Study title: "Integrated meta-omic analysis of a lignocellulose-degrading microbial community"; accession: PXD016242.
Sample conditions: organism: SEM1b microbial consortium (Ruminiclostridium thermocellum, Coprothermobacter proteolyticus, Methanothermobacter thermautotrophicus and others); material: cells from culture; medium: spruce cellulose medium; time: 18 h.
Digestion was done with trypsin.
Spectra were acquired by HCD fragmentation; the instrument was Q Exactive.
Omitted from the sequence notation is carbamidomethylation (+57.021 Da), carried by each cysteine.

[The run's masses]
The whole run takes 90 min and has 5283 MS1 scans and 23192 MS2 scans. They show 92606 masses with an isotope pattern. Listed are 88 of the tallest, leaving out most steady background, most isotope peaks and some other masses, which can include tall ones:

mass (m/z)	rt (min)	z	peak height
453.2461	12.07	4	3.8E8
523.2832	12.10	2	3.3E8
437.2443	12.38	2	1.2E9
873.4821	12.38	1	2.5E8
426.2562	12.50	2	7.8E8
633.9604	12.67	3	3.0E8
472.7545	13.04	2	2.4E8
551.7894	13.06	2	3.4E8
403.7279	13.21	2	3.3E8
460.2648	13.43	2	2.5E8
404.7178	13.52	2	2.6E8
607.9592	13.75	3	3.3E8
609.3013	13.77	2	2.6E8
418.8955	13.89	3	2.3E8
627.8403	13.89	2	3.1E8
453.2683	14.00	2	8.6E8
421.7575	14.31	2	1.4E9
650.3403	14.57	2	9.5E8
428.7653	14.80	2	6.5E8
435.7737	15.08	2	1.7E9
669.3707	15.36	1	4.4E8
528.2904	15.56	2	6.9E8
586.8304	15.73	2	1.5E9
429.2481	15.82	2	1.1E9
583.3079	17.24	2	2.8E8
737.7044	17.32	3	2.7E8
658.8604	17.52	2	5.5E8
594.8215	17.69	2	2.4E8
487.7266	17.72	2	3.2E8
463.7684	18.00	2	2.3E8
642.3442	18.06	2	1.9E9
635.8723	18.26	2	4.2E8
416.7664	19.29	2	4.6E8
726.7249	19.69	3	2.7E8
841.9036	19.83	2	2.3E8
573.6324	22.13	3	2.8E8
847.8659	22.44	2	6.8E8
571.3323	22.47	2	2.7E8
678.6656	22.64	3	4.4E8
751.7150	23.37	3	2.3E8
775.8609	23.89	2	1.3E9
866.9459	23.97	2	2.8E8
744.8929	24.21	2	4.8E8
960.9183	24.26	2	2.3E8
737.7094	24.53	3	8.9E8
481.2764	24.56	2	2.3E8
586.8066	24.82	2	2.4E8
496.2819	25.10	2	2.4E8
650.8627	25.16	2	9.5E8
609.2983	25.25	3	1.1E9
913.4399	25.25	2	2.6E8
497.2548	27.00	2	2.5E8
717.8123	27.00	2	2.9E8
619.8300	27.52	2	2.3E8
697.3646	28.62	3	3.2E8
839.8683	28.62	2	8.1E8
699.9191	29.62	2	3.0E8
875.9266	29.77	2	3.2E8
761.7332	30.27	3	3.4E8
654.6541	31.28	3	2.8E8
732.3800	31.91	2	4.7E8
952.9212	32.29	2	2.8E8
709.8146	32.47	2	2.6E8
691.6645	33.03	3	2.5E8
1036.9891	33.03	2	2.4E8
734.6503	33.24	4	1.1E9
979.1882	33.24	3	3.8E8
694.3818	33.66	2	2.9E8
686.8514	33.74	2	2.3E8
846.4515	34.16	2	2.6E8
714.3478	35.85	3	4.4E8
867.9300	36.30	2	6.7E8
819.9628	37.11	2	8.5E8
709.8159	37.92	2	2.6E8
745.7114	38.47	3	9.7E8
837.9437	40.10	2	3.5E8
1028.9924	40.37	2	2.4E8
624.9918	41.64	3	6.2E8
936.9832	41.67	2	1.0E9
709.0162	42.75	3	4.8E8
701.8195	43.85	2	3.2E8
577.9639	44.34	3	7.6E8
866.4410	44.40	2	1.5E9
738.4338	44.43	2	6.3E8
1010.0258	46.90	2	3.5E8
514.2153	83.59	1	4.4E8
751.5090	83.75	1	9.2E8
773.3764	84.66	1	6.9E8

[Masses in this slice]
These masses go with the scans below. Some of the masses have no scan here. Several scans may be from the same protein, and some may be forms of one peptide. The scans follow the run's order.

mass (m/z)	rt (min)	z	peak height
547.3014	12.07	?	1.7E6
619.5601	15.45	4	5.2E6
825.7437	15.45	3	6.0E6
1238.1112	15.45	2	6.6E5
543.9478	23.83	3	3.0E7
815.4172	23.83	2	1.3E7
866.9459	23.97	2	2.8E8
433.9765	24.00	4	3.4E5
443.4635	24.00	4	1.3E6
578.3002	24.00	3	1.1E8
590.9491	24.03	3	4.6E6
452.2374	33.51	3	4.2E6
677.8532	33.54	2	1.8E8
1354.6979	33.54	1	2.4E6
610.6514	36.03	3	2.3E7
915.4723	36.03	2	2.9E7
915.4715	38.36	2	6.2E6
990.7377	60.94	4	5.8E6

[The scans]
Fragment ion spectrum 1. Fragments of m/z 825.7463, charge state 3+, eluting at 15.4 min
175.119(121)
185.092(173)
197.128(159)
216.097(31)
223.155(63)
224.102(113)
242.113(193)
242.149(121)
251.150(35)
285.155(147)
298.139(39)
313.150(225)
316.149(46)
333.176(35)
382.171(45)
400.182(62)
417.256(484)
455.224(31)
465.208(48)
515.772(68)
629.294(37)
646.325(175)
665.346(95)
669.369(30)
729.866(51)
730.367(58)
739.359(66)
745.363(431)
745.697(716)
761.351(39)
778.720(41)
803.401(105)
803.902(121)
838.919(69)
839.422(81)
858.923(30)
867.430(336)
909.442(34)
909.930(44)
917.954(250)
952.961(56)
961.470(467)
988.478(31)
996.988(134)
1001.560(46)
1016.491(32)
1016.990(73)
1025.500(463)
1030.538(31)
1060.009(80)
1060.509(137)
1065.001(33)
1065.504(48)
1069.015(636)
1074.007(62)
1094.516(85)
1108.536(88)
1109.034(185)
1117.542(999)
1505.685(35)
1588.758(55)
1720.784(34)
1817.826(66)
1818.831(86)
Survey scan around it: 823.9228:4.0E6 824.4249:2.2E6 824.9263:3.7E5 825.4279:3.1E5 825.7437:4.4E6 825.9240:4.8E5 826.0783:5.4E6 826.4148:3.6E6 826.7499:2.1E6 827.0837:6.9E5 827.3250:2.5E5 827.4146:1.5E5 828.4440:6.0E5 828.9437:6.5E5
Candidate: AAVPSGASTGAFEAVELRDNDKNR, probability 0.99
Protein: Enolase (eno, A3DBQ5, Acetivibrio thermocellus)
Assigned peaks:
175.119,y1
417.256,y3
646.325,y5
761.351,y6
1030.538,y8
515.772,y8++
665.346,y11++
729.866,y12++
803.401,y13++
838.919,y14++
867.430,y15++
917.954,y16++
961.470,y17++
996.988,y18++
1025.500,y19++
1069.015,y20++
1117.542,y21++
745.363,y21+++
242.149,b3
629.294,y5-NH3
1588.758,y13-NH3
858.923,y15-NH3++
909.442,y16-NH3++
952.961,y17-NH3++
988.478,y18-NH3++
1016.491,y19-H2O++
1016.990,y19-NH3++
1060.009,y20-H2O++
1060.509,y20-NH3++
1108.536,y21-H2O++
1109.034,y21-NH3++
185.092,internal PS
197.128,internal VP
216.097,internal SGA
224.102,internal PSG-H2O
242.113,internal PSG
313.150,internal PSGA
400.182,internal PSGAS
730.367,y12++ M+1
745.697,y21+++ M+1
803.902,y13++ M+1
839.422,y14++ M+1

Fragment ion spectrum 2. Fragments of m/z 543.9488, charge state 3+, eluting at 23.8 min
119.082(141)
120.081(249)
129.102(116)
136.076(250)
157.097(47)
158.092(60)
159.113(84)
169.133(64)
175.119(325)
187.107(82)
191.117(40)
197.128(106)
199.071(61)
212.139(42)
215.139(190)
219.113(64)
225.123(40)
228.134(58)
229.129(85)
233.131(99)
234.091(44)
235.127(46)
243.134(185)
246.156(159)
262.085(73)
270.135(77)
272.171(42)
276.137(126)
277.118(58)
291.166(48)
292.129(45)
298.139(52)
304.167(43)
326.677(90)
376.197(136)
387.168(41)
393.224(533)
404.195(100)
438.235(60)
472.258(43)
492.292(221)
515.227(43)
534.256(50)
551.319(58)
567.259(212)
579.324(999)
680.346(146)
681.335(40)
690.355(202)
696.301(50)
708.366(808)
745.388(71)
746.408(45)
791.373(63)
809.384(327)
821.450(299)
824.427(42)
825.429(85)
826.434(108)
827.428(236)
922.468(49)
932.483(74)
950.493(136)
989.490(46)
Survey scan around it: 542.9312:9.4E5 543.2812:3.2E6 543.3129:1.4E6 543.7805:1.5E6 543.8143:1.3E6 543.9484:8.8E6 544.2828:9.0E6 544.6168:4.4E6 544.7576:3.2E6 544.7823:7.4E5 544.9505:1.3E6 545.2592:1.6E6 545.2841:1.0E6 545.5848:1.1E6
Candidate: M[+15.9949]KQYLEIESVFAR, probability 0.99
Protein: Enolase (eno, A3DBQ5, Acetivibrio thermocellus)
Assigned peaks:
175.119,y1
246.156,y2
393.224,y3
492.292,y4
579.324,y5
708.366,y6
821.450,y7
950.493,y8
276.137,b2
404.195,b3
567.259,b4
680.346,b5
809.384,b6
922.468,b7
158.092,y1-NH3
229.129,y2-NH3
690.355,y6-H2O
932.483,y8-H2O
212.139,b2-CH4SO
387.168,b3-NH3
745.388,b6-CH4SO
791.373,b6-H2O
376.197,a3
159.113,internal SV-CO
187.107,internal SV
191.117,internal FA-CO
215.139,internal LE-CO
219.113,internal FA
225.123,internal LE-H2O
243.134,internal LE
292.129,internal QY
534.256,internal QYLE
120.081,imm F
136.076,imm Y

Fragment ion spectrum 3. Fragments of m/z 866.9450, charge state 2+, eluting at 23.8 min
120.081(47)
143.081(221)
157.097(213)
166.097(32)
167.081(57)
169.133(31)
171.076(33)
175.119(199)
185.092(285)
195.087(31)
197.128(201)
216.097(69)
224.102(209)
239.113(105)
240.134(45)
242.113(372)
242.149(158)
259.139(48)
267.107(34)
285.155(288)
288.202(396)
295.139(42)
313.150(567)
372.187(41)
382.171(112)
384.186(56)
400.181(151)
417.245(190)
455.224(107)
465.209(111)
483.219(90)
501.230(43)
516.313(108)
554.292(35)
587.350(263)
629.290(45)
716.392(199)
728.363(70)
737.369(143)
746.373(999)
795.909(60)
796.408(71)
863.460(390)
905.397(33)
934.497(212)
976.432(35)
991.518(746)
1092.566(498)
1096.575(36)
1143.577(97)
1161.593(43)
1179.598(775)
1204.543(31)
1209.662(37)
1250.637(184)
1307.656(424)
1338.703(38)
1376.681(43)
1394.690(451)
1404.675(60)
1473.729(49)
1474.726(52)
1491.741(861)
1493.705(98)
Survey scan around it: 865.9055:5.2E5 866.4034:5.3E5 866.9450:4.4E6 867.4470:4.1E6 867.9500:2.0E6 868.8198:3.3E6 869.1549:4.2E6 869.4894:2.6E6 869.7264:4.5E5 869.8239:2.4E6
Against scan 1, this peptide measures about 742.34 Da lighter. Recurring here: that scan's b3 and y1. Shifted by that mass, divided by the ion's charge: scan 1's y8 to 288.202 (y2 here), y21++ to 746.373 (y15++ here).
Candidate: AAVPSGASTGAFEAVELR, probability 0.99
Protein: Enolase (eno, A3DBQ5, Acetivibrio thermocellus)
Assigned peaks:
175.119,y1
288.202,y2
417.245,y3
516.313,y4
587.350,y5
716.392,y6
863.460,y7
934.497,y8
991.518,y9
1092.566,y10
1179.598,y11
1250.637,y12
1307.656,y13
1394.690,y14
1491.741,y15
746.373,y15++
795.909,y16++
143.081,b2
242.149,b3
554.292,b7
1161.593,y11-H2O
1376.681,y14-H2O
1473.729,y15-H2O
1474.726,y15-NH3
737.369,y15-H2O++
157.097,internal PS-CO
167.081,internal PS-H2O
169.133,internal VP-CO
185.092,internal PS
197.128,internal VP
216.097,internal SGA
224.102,internal PSG-H2O
242.113,internal PSG
313.150,internal PSGA
400.181,internal PSGAS
501.230,internal PSGAST
120.081,imm F
796.408,y16++ M+1

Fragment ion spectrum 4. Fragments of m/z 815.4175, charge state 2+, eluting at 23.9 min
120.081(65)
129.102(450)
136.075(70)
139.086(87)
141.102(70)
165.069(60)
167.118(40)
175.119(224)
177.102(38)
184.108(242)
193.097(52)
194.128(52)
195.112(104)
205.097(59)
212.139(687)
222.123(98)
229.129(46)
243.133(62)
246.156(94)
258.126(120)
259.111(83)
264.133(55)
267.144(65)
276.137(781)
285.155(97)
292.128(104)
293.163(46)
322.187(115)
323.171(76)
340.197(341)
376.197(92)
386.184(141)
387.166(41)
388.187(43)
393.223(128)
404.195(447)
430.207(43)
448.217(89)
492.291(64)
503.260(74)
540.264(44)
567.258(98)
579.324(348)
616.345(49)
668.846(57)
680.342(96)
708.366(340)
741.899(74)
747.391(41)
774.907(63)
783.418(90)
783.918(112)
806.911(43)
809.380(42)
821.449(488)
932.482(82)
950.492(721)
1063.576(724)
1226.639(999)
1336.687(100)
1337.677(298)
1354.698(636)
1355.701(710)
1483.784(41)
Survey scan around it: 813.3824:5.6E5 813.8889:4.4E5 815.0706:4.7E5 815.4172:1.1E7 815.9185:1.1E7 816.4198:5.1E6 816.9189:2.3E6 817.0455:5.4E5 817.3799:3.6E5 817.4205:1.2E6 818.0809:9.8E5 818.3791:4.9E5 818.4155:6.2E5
The same neutral mass as scan 2, at another charge and at about the same time. Shared peaks include scan 2's y1, y2, y3, y4, y5, y6, y7 and y8.
Candidate: M[+15.9949]KQYLEIESVFAR, probability 0.99
Protein: Enolase (eno, A3DBQ5, Acetivibrio thermocellus)
Assigned peaks:
175.119,y1
246.156,y2
393.223,y3
492.291,y4
579.324,y5
708.366,y6
821.449,y7
950.492,y8
1063.576,y9
1226.639,y10
1354.698,y11
741.899,y12++
276.137,b2
404.195,b3
567.258,b4
680.342,b5
809.380,b6
229.129,y2-NH3
932.482,y8-H2O
1336.687,y11-H2O
1337.677,y11-NH3
668.846,y11-H2O++
212.139,b2-CH4SO
258.126,b2-H2O
259.111,b2-NH3
340.197,b3-CH4SO
386.184,b3-H2O
387.166,b3-NH3
503.260,b4-CH4SO
616.345,b5-CH4SO
376.197,a3
783.418,prec-CH4SO++
806.911,prec-NH3++
243.133,internal LE
264.133,internal QY-CO
292.128,internal QY
120.081,imm F
136.075,imm Y
783.918,prec-CH4SO++ M+1
1355.701,y11 M+1

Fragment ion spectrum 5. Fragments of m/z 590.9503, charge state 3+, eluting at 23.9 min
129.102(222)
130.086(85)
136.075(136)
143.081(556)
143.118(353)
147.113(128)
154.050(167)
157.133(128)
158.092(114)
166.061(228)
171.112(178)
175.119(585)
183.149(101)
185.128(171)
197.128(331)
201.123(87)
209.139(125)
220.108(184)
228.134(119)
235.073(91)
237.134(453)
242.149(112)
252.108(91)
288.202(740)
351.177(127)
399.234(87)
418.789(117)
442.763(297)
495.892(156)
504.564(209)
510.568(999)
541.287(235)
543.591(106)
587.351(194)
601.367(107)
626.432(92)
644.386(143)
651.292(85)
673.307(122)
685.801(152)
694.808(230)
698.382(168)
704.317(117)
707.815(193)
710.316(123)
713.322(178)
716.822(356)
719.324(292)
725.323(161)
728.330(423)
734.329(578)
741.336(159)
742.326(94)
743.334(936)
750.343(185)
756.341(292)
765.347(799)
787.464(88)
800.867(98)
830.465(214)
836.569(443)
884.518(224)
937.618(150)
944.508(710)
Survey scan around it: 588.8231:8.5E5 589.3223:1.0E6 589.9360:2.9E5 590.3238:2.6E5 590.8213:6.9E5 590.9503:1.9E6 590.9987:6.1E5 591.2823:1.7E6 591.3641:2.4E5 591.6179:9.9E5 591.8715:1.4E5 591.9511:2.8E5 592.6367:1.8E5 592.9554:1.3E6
Candidate: AAVPSGASTGAFEAVELR with a calcium ion in place of two protons (+37.947 Da); the site is not settled, probability 0.40; or other, probability 0.60
Protein: Enolase (eno, A3DBQ5, Acetivibrio thermocellus), if the peptide is right
Assigned peaks:
175.119,y1
288.202,y2
587.351,y5
673.307,y13++
716.822,y14++
765.347,y15++
510.568,y15+++
543.591,y16+++
143.081,b2
242.149,b3
158.092,y1-NH3
399.234,y3-H2O
707.815,y14-H2O++
756.341,y15-H2O++

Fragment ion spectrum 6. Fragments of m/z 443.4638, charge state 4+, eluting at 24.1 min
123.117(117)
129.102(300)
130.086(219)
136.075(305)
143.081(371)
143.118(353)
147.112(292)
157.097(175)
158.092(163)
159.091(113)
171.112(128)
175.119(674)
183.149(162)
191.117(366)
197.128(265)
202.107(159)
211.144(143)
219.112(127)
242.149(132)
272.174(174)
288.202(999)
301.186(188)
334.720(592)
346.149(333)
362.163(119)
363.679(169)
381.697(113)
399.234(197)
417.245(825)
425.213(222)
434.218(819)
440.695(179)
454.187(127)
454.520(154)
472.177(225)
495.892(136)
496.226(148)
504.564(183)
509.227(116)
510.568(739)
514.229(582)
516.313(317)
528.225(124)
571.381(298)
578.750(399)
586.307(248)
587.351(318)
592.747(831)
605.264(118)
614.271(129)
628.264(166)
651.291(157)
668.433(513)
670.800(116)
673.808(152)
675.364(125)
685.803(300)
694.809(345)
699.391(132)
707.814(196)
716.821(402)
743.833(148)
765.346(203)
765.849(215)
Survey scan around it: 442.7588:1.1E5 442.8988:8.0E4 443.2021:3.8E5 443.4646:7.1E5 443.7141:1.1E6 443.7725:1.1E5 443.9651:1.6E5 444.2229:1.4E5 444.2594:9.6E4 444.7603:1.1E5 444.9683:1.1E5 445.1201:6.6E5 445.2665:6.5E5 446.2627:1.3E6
Candidate: AAVPSGASTGAFEAVELR and a calcium ion in place of two protons (+37.947 Da), position not fixed by the fragments, probability 0.40; or other, probability 0.60
Protein: Enolase (eno, A3DBQ5, Acetivibrio thermocellus), if the peptide is right
Assigned peaks:
175.119,y1
288.202,y2
417.245,y3
516.313,y4
587.351,y5
716.821,y14++
765.346,y15++
143.081,b2
242.149,b3
158.092,y1-NH3
399.234,y3-H2O
707.814,y14-H2O++
765.849,y15++ M+1

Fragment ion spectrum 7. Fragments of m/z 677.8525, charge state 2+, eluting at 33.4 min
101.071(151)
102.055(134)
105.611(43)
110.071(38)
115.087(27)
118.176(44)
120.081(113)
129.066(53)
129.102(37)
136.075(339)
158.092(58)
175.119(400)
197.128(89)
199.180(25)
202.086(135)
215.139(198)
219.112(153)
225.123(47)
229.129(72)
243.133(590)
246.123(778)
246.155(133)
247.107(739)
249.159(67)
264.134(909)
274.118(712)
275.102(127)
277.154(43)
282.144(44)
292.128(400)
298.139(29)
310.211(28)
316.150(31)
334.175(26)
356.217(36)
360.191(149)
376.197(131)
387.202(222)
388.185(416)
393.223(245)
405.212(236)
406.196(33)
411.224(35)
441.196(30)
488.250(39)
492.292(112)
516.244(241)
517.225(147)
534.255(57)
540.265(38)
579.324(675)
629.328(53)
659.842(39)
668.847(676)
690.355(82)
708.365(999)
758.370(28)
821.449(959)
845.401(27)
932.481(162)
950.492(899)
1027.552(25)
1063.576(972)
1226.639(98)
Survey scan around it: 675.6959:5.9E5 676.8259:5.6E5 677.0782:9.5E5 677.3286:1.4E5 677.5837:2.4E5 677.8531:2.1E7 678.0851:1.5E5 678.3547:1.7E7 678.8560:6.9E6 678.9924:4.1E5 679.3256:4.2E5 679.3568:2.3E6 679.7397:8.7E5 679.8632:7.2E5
Compared with scan 4, this peptide measures about 275.13 Da lighter. Shared peaks include scan 4's y3, y4, y5, y6, y7, y8, y9 and y10. Shifted by that mass: scan 4's b4 to 292.128 (b2 here), b5 to 405.212 (b3 here), b6 to 534.255 (b4 here).
Candidate: QYLEIESVFAR, probability 0.99
Protein: Enolase (eno, A3DBQ5, Acetivibrio thermocellus)
Assigned peaks:
175.119,y1
246.155,y2
393.223,y3
492.292,y4
579.324,y5
708.365,y6
821.449,y7
411.224,y7++
950.492,y8
1063.576,y9
1226.639,y10
292.128,b2
405.212,b3
534.255,b4
158.092,y1-NH3
229.129,y2-NH3
376.197,y3-NH3
690.355,y6-H2O
932.481,y8-H2O
274.118,b2-H2O
275.102,b2-NH3
387.202,b3-H2O
388.185,b3-NH3
516.244,b4-H2O
517.225,b4-NH3
629.328,b5-H2O
758.370,b6-H2O
845.401,b7-H2O
101.071,a1
264.134,a2
668.847,prec-H2O++
215.139,internal LE-CO
219.112,internal FA
225.123,internal LE-H2O
243.133,internal LE
249.159,internal YL-CO
277.154,internal YL
298.139,internal ESV-H2O
316.150,internal ESV
334.175,internal SVF
356.217,internal LEI
406.196,internal YLE
102.055,imm E
120.081,imm F
136.075,imm Y

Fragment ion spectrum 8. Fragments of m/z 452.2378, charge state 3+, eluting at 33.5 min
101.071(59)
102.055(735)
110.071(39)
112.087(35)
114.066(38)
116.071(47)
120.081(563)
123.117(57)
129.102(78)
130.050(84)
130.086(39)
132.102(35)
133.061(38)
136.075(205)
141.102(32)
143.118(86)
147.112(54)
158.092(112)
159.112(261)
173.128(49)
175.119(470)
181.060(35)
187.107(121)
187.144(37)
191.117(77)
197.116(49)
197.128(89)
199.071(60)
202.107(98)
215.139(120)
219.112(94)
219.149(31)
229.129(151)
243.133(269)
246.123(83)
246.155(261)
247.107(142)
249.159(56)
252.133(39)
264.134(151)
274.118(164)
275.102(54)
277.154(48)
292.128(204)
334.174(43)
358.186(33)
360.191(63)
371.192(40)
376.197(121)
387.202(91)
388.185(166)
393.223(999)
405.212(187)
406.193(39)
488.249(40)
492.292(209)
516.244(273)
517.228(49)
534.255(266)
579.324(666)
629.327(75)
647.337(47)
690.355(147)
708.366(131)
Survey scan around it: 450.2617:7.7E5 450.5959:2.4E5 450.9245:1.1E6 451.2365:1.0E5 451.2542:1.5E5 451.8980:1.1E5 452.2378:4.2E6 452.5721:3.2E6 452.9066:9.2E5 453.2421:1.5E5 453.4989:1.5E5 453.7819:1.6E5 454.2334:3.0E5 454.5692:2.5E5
The same neutral mass as scan 7, at another charge and at about the same time. Recurring here: scan 7's b3, b4, y1, y2, y3, y4, y5 and y6.
Candidate: QYLEIESVFAR, probability 0.99
Protein: Enolase (eno, A3DBQ5, Acetivibrio thermocellus)
Assigned peaks:
175.119,y1
246.155,y2
393.223,y3
197.116,y3++
492.292,y4
579.324,y5
708.366,y6
292.128,b2
405.212,b3
534.255,b4
647.337,b5
158.092,y1-NH3
229.129,y2-NH3
376.197,y3-NH3
690.355,y6-H2O
274.118,b2-H2O
275.102,b2-NH3
387.202,b3-H2O
388.185,b3-NH3
516.244,b4-H2O
517.228,b4-NH3
629.327,b5-H2O
101.071,a1
264.134,a2
159.112,internal SV-CO
187.107,internal SV
191.117,internal FA-CO
215.139,internal LE-CO
219.112,internal FA
243.133,internal LE
249.159,internal YL-CO
277.154,internal YL
334.174,internal SVF
102.055,imm E
112.087,imm R-NH3
120.081,imm F
136.075,imm Y

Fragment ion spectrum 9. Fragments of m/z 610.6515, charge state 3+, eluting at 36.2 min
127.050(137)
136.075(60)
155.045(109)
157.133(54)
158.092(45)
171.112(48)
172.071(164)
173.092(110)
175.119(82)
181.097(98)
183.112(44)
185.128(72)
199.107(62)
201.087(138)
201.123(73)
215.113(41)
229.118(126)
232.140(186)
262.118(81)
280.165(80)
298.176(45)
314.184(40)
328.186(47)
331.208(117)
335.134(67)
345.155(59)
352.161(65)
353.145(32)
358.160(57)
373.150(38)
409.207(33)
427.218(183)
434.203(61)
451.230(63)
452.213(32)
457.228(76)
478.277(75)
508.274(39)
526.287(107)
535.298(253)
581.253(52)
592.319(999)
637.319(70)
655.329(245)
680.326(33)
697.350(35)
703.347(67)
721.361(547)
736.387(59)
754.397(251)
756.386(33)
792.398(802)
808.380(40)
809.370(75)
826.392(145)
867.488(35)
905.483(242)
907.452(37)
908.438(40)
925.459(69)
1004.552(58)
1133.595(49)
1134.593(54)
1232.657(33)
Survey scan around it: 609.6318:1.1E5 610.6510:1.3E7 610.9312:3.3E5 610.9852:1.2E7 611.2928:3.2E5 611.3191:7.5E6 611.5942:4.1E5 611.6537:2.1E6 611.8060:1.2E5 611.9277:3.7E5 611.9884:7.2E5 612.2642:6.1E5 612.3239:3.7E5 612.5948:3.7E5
Candidate: GNPTVEVEVIAEGGFVGR, probability 0.99
Protein: Enolase (eno, A3DBQ5, Acetivibrio thermocellus)
Assigned peaks:
175.119,y1
232.140,y2
331.208,y3
478.277,y4
535.298,y5
592.319,y6
721.361,y7
792.398,y8
905.483,y9
1004.552,y10
1133.595,y11
1232.657,y12
172.071,b2
697.350,b7
826.392,b8
925.459,b9
158.092,y1-NH3
215.113,y2-NH3
314.184,y3-NH3
703.347,y7-H2O
155.045,b2-NH3
352.161,b4-H2O
353.145,b4-NH3
451.230,b5-H2O
452.213,b5-NH3
581.253,b6-NH3
680.326,b7-NH3
808.380,b8-H2O
809.370,b8-NH3
907.452,b9-H2O
908.438,b9-NH3
157.133,internal IA-CO
171.112,internal PT-CO
173.092,internal AE-CO
181.097,internal PT-H2O
183.112,internal TV-H2O
185.128,internal IA
199.107,internal PT
201.087,internal AE
201.123,internal TV
229.118,internal VE
262.118,internal GGF
280.165,internal PTV-H2O
298.176,internal PTV
328.186,internal VEV
358.160,internal EVE
427.218,internal PTVE
457.228,internal VEVE
526.287,internal PTVEV
655.329,internal PTVEVE
1134.593,y11 M+1

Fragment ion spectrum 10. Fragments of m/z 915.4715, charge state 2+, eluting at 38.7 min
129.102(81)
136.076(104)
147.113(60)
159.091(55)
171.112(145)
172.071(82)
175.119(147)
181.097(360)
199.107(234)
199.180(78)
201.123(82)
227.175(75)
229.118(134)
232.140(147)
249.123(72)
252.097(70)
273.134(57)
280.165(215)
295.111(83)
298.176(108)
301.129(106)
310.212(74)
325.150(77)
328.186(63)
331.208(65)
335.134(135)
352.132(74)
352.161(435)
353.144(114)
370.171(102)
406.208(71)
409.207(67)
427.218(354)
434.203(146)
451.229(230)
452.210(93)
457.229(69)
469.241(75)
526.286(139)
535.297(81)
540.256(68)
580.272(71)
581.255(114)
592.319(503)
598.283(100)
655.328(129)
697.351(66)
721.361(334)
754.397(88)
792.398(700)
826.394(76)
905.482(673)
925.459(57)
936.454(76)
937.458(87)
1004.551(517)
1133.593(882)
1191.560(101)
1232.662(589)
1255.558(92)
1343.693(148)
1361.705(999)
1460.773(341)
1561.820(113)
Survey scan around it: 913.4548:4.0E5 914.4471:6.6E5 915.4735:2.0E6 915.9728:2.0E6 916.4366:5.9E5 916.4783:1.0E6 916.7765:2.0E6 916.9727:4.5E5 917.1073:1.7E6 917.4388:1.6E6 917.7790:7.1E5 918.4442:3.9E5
Same neutral mass as scan 9, at another charge, but 3 min later. Shared peaks include scan 9's y5, y6, y7, y8, y9, y10, y11 and y12.
Candidate: GNPTVEVEVIAEGGFVGR, probability 0.99
Protein: Enolase (eno, A3DBQ5, Acetivibrio thermocellus)
Assigned peaks:
175.119,y1
232.140,y2
331.208,y3
535.297,y5
592.319,y6
721.361,y7
792.398,y8
905.482,y9
1004.551,y10
1133.593,y11
1232.662,y12
1361.705,y13
1460.773,y14
1561.820,y15
172.071,b2
370.171,b4
469.241,b5
598.283,b6
697.351,b7
826.394,b8
925.459,b9
1343.693,y13-H2O
252.097,b3-NH3
352.161,b4-H2O
353.144,b4-NH3
451.229,b5-H2O
452.210,b5-NH3
580.272,b6-H2O
581.255,b6-NH3
171.112,internal PT-CO
181.097,internal PT-H2O
199.107,internal PT
201.123,internal TV
229.118,internal VE
280.165,internal PTV-H2O
298.176,internal PTV
328.186,internal VEV
427.218,internal PTVE
457.229,internal VEVE
526.286,internal PTVEV
655.328,internal PTVEVE

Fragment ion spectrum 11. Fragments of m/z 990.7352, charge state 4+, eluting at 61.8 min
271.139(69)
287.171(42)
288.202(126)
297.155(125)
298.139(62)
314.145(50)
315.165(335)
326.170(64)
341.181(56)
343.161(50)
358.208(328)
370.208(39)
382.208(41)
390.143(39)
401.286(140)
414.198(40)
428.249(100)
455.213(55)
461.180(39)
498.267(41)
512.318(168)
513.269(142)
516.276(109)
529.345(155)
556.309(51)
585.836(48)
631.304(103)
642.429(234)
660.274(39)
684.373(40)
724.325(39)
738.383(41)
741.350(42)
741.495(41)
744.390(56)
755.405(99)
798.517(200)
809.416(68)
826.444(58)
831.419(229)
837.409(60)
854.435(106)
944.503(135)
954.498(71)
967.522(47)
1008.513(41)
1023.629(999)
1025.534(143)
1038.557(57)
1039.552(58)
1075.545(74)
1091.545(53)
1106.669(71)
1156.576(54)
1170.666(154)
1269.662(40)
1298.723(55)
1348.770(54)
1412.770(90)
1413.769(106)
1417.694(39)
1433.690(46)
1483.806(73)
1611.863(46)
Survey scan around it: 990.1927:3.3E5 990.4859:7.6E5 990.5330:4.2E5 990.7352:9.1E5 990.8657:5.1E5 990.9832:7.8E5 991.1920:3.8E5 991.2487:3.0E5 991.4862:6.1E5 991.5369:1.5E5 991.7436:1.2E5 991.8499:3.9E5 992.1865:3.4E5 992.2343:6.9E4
Candidate: AVENVNNIIAPEVEGMNVFDQAAVDNLM[+15.9949]ISLDGTPNK with an M+2 precursor, probability 0.40; or AVENVNNIIAPEVEGM[+15.9949]NVFDQAAVDNLMISLDGTPNK with an M+2 precursor, probability 0.30; or AVENVNNIIAPEVEGMN[+0.9840]VFDQAAVDNLM[+15.9949]ISLDGTPNK with an M+1 precursor, probability 0.10; or other, probability 0.20
Protein: Enolase (eno, A3DBQ5, Acetivibrio thermocellus)
Assigned peaks, taking the likeliest candidate:
358.208,y3
516.276,y5
631.304,y6
744.390,y7
831.419,y8
944.503,y9
1091.545,y10
1433.690,y13
414.198,b4
513.269,b5
741.350,b7
854.435,b8
967.522,b9
1038.557,b10
341.181,y3-NH3
498.267,y5-H2O
724.325,b7-NH3
837.409,b8-NH3
826.444,a8
271.139,internal QAA
298.139,internal APE
326.170,internal PEV
343.161,internal VEN
370.208,internal QAAV
455.213,internal PEVE
1039.552,b10 M+1

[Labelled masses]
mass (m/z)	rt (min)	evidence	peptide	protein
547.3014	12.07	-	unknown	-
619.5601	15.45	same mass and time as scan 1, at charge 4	AAVPSGASTGAFEAVELRDNDKNR	eno
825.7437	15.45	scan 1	AAVPSGASTGAFEAVELRDNDKNR	eno
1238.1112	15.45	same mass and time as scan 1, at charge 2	AAVPSGASTGAFEAVELRDNDKNR	eno
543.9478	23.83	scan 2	M[+15.9949]KQYLEIESVFAR	eno
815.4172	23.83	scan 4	M[+15.9949]KQYLEIESVFAR	eno
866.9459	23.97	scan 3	AAVPSGASTGAFEAVELR	eno
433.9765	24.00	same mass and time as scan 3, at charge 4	AAVPSGASTGAFEAVELR	eno
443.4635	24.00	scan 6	AAVPSGASTGAFEAVELR with a calcium ion in place of two protons (+37.947 Da) (unlocalised) (only a guess)	eno, if the peptide is right
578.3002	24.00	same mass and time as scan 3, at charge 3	AAVPSGASTGAFEAVELR	eno
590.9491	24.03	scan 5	AAVPSGASTGAFEAVELR with a calcium ion in place of two protons (+37.947 Da) (unlocalised) (only a guess)	eno, if the peptide is right
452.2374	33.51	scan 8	QYLEIESVFAR	eno
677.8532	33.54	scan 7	QYLEIESVFAR	eno
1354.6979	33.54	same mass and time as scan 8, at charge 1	QYLEIESVFAR	eno
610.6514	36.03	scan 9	GNPTVEVEVIAEGGFVGR	eno
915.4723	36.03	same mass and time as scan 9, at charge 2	GNPTVEVEVIAEGGFVGR	eno
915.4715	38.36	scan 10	GNPTVEVEVIAEGGFVGR	eno
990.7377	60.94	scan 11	AVENVNNIIAPEVEGMNVFDQAAVDNLM[+15.9949]ISLDGTPNK with an M+2 precursor (modification uncertain)	eno

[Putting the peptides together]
- Scans 1, 2, 3, 4, 7, 8, 9, 10 and 11: 6 peptides of Enolase (eno, A3DBQ5, Acetivibrio thermocellus). These scans cover residues 1-13, 20-61 and 70-106 of its 433 residues. Scans 5 and 6 may belong here too.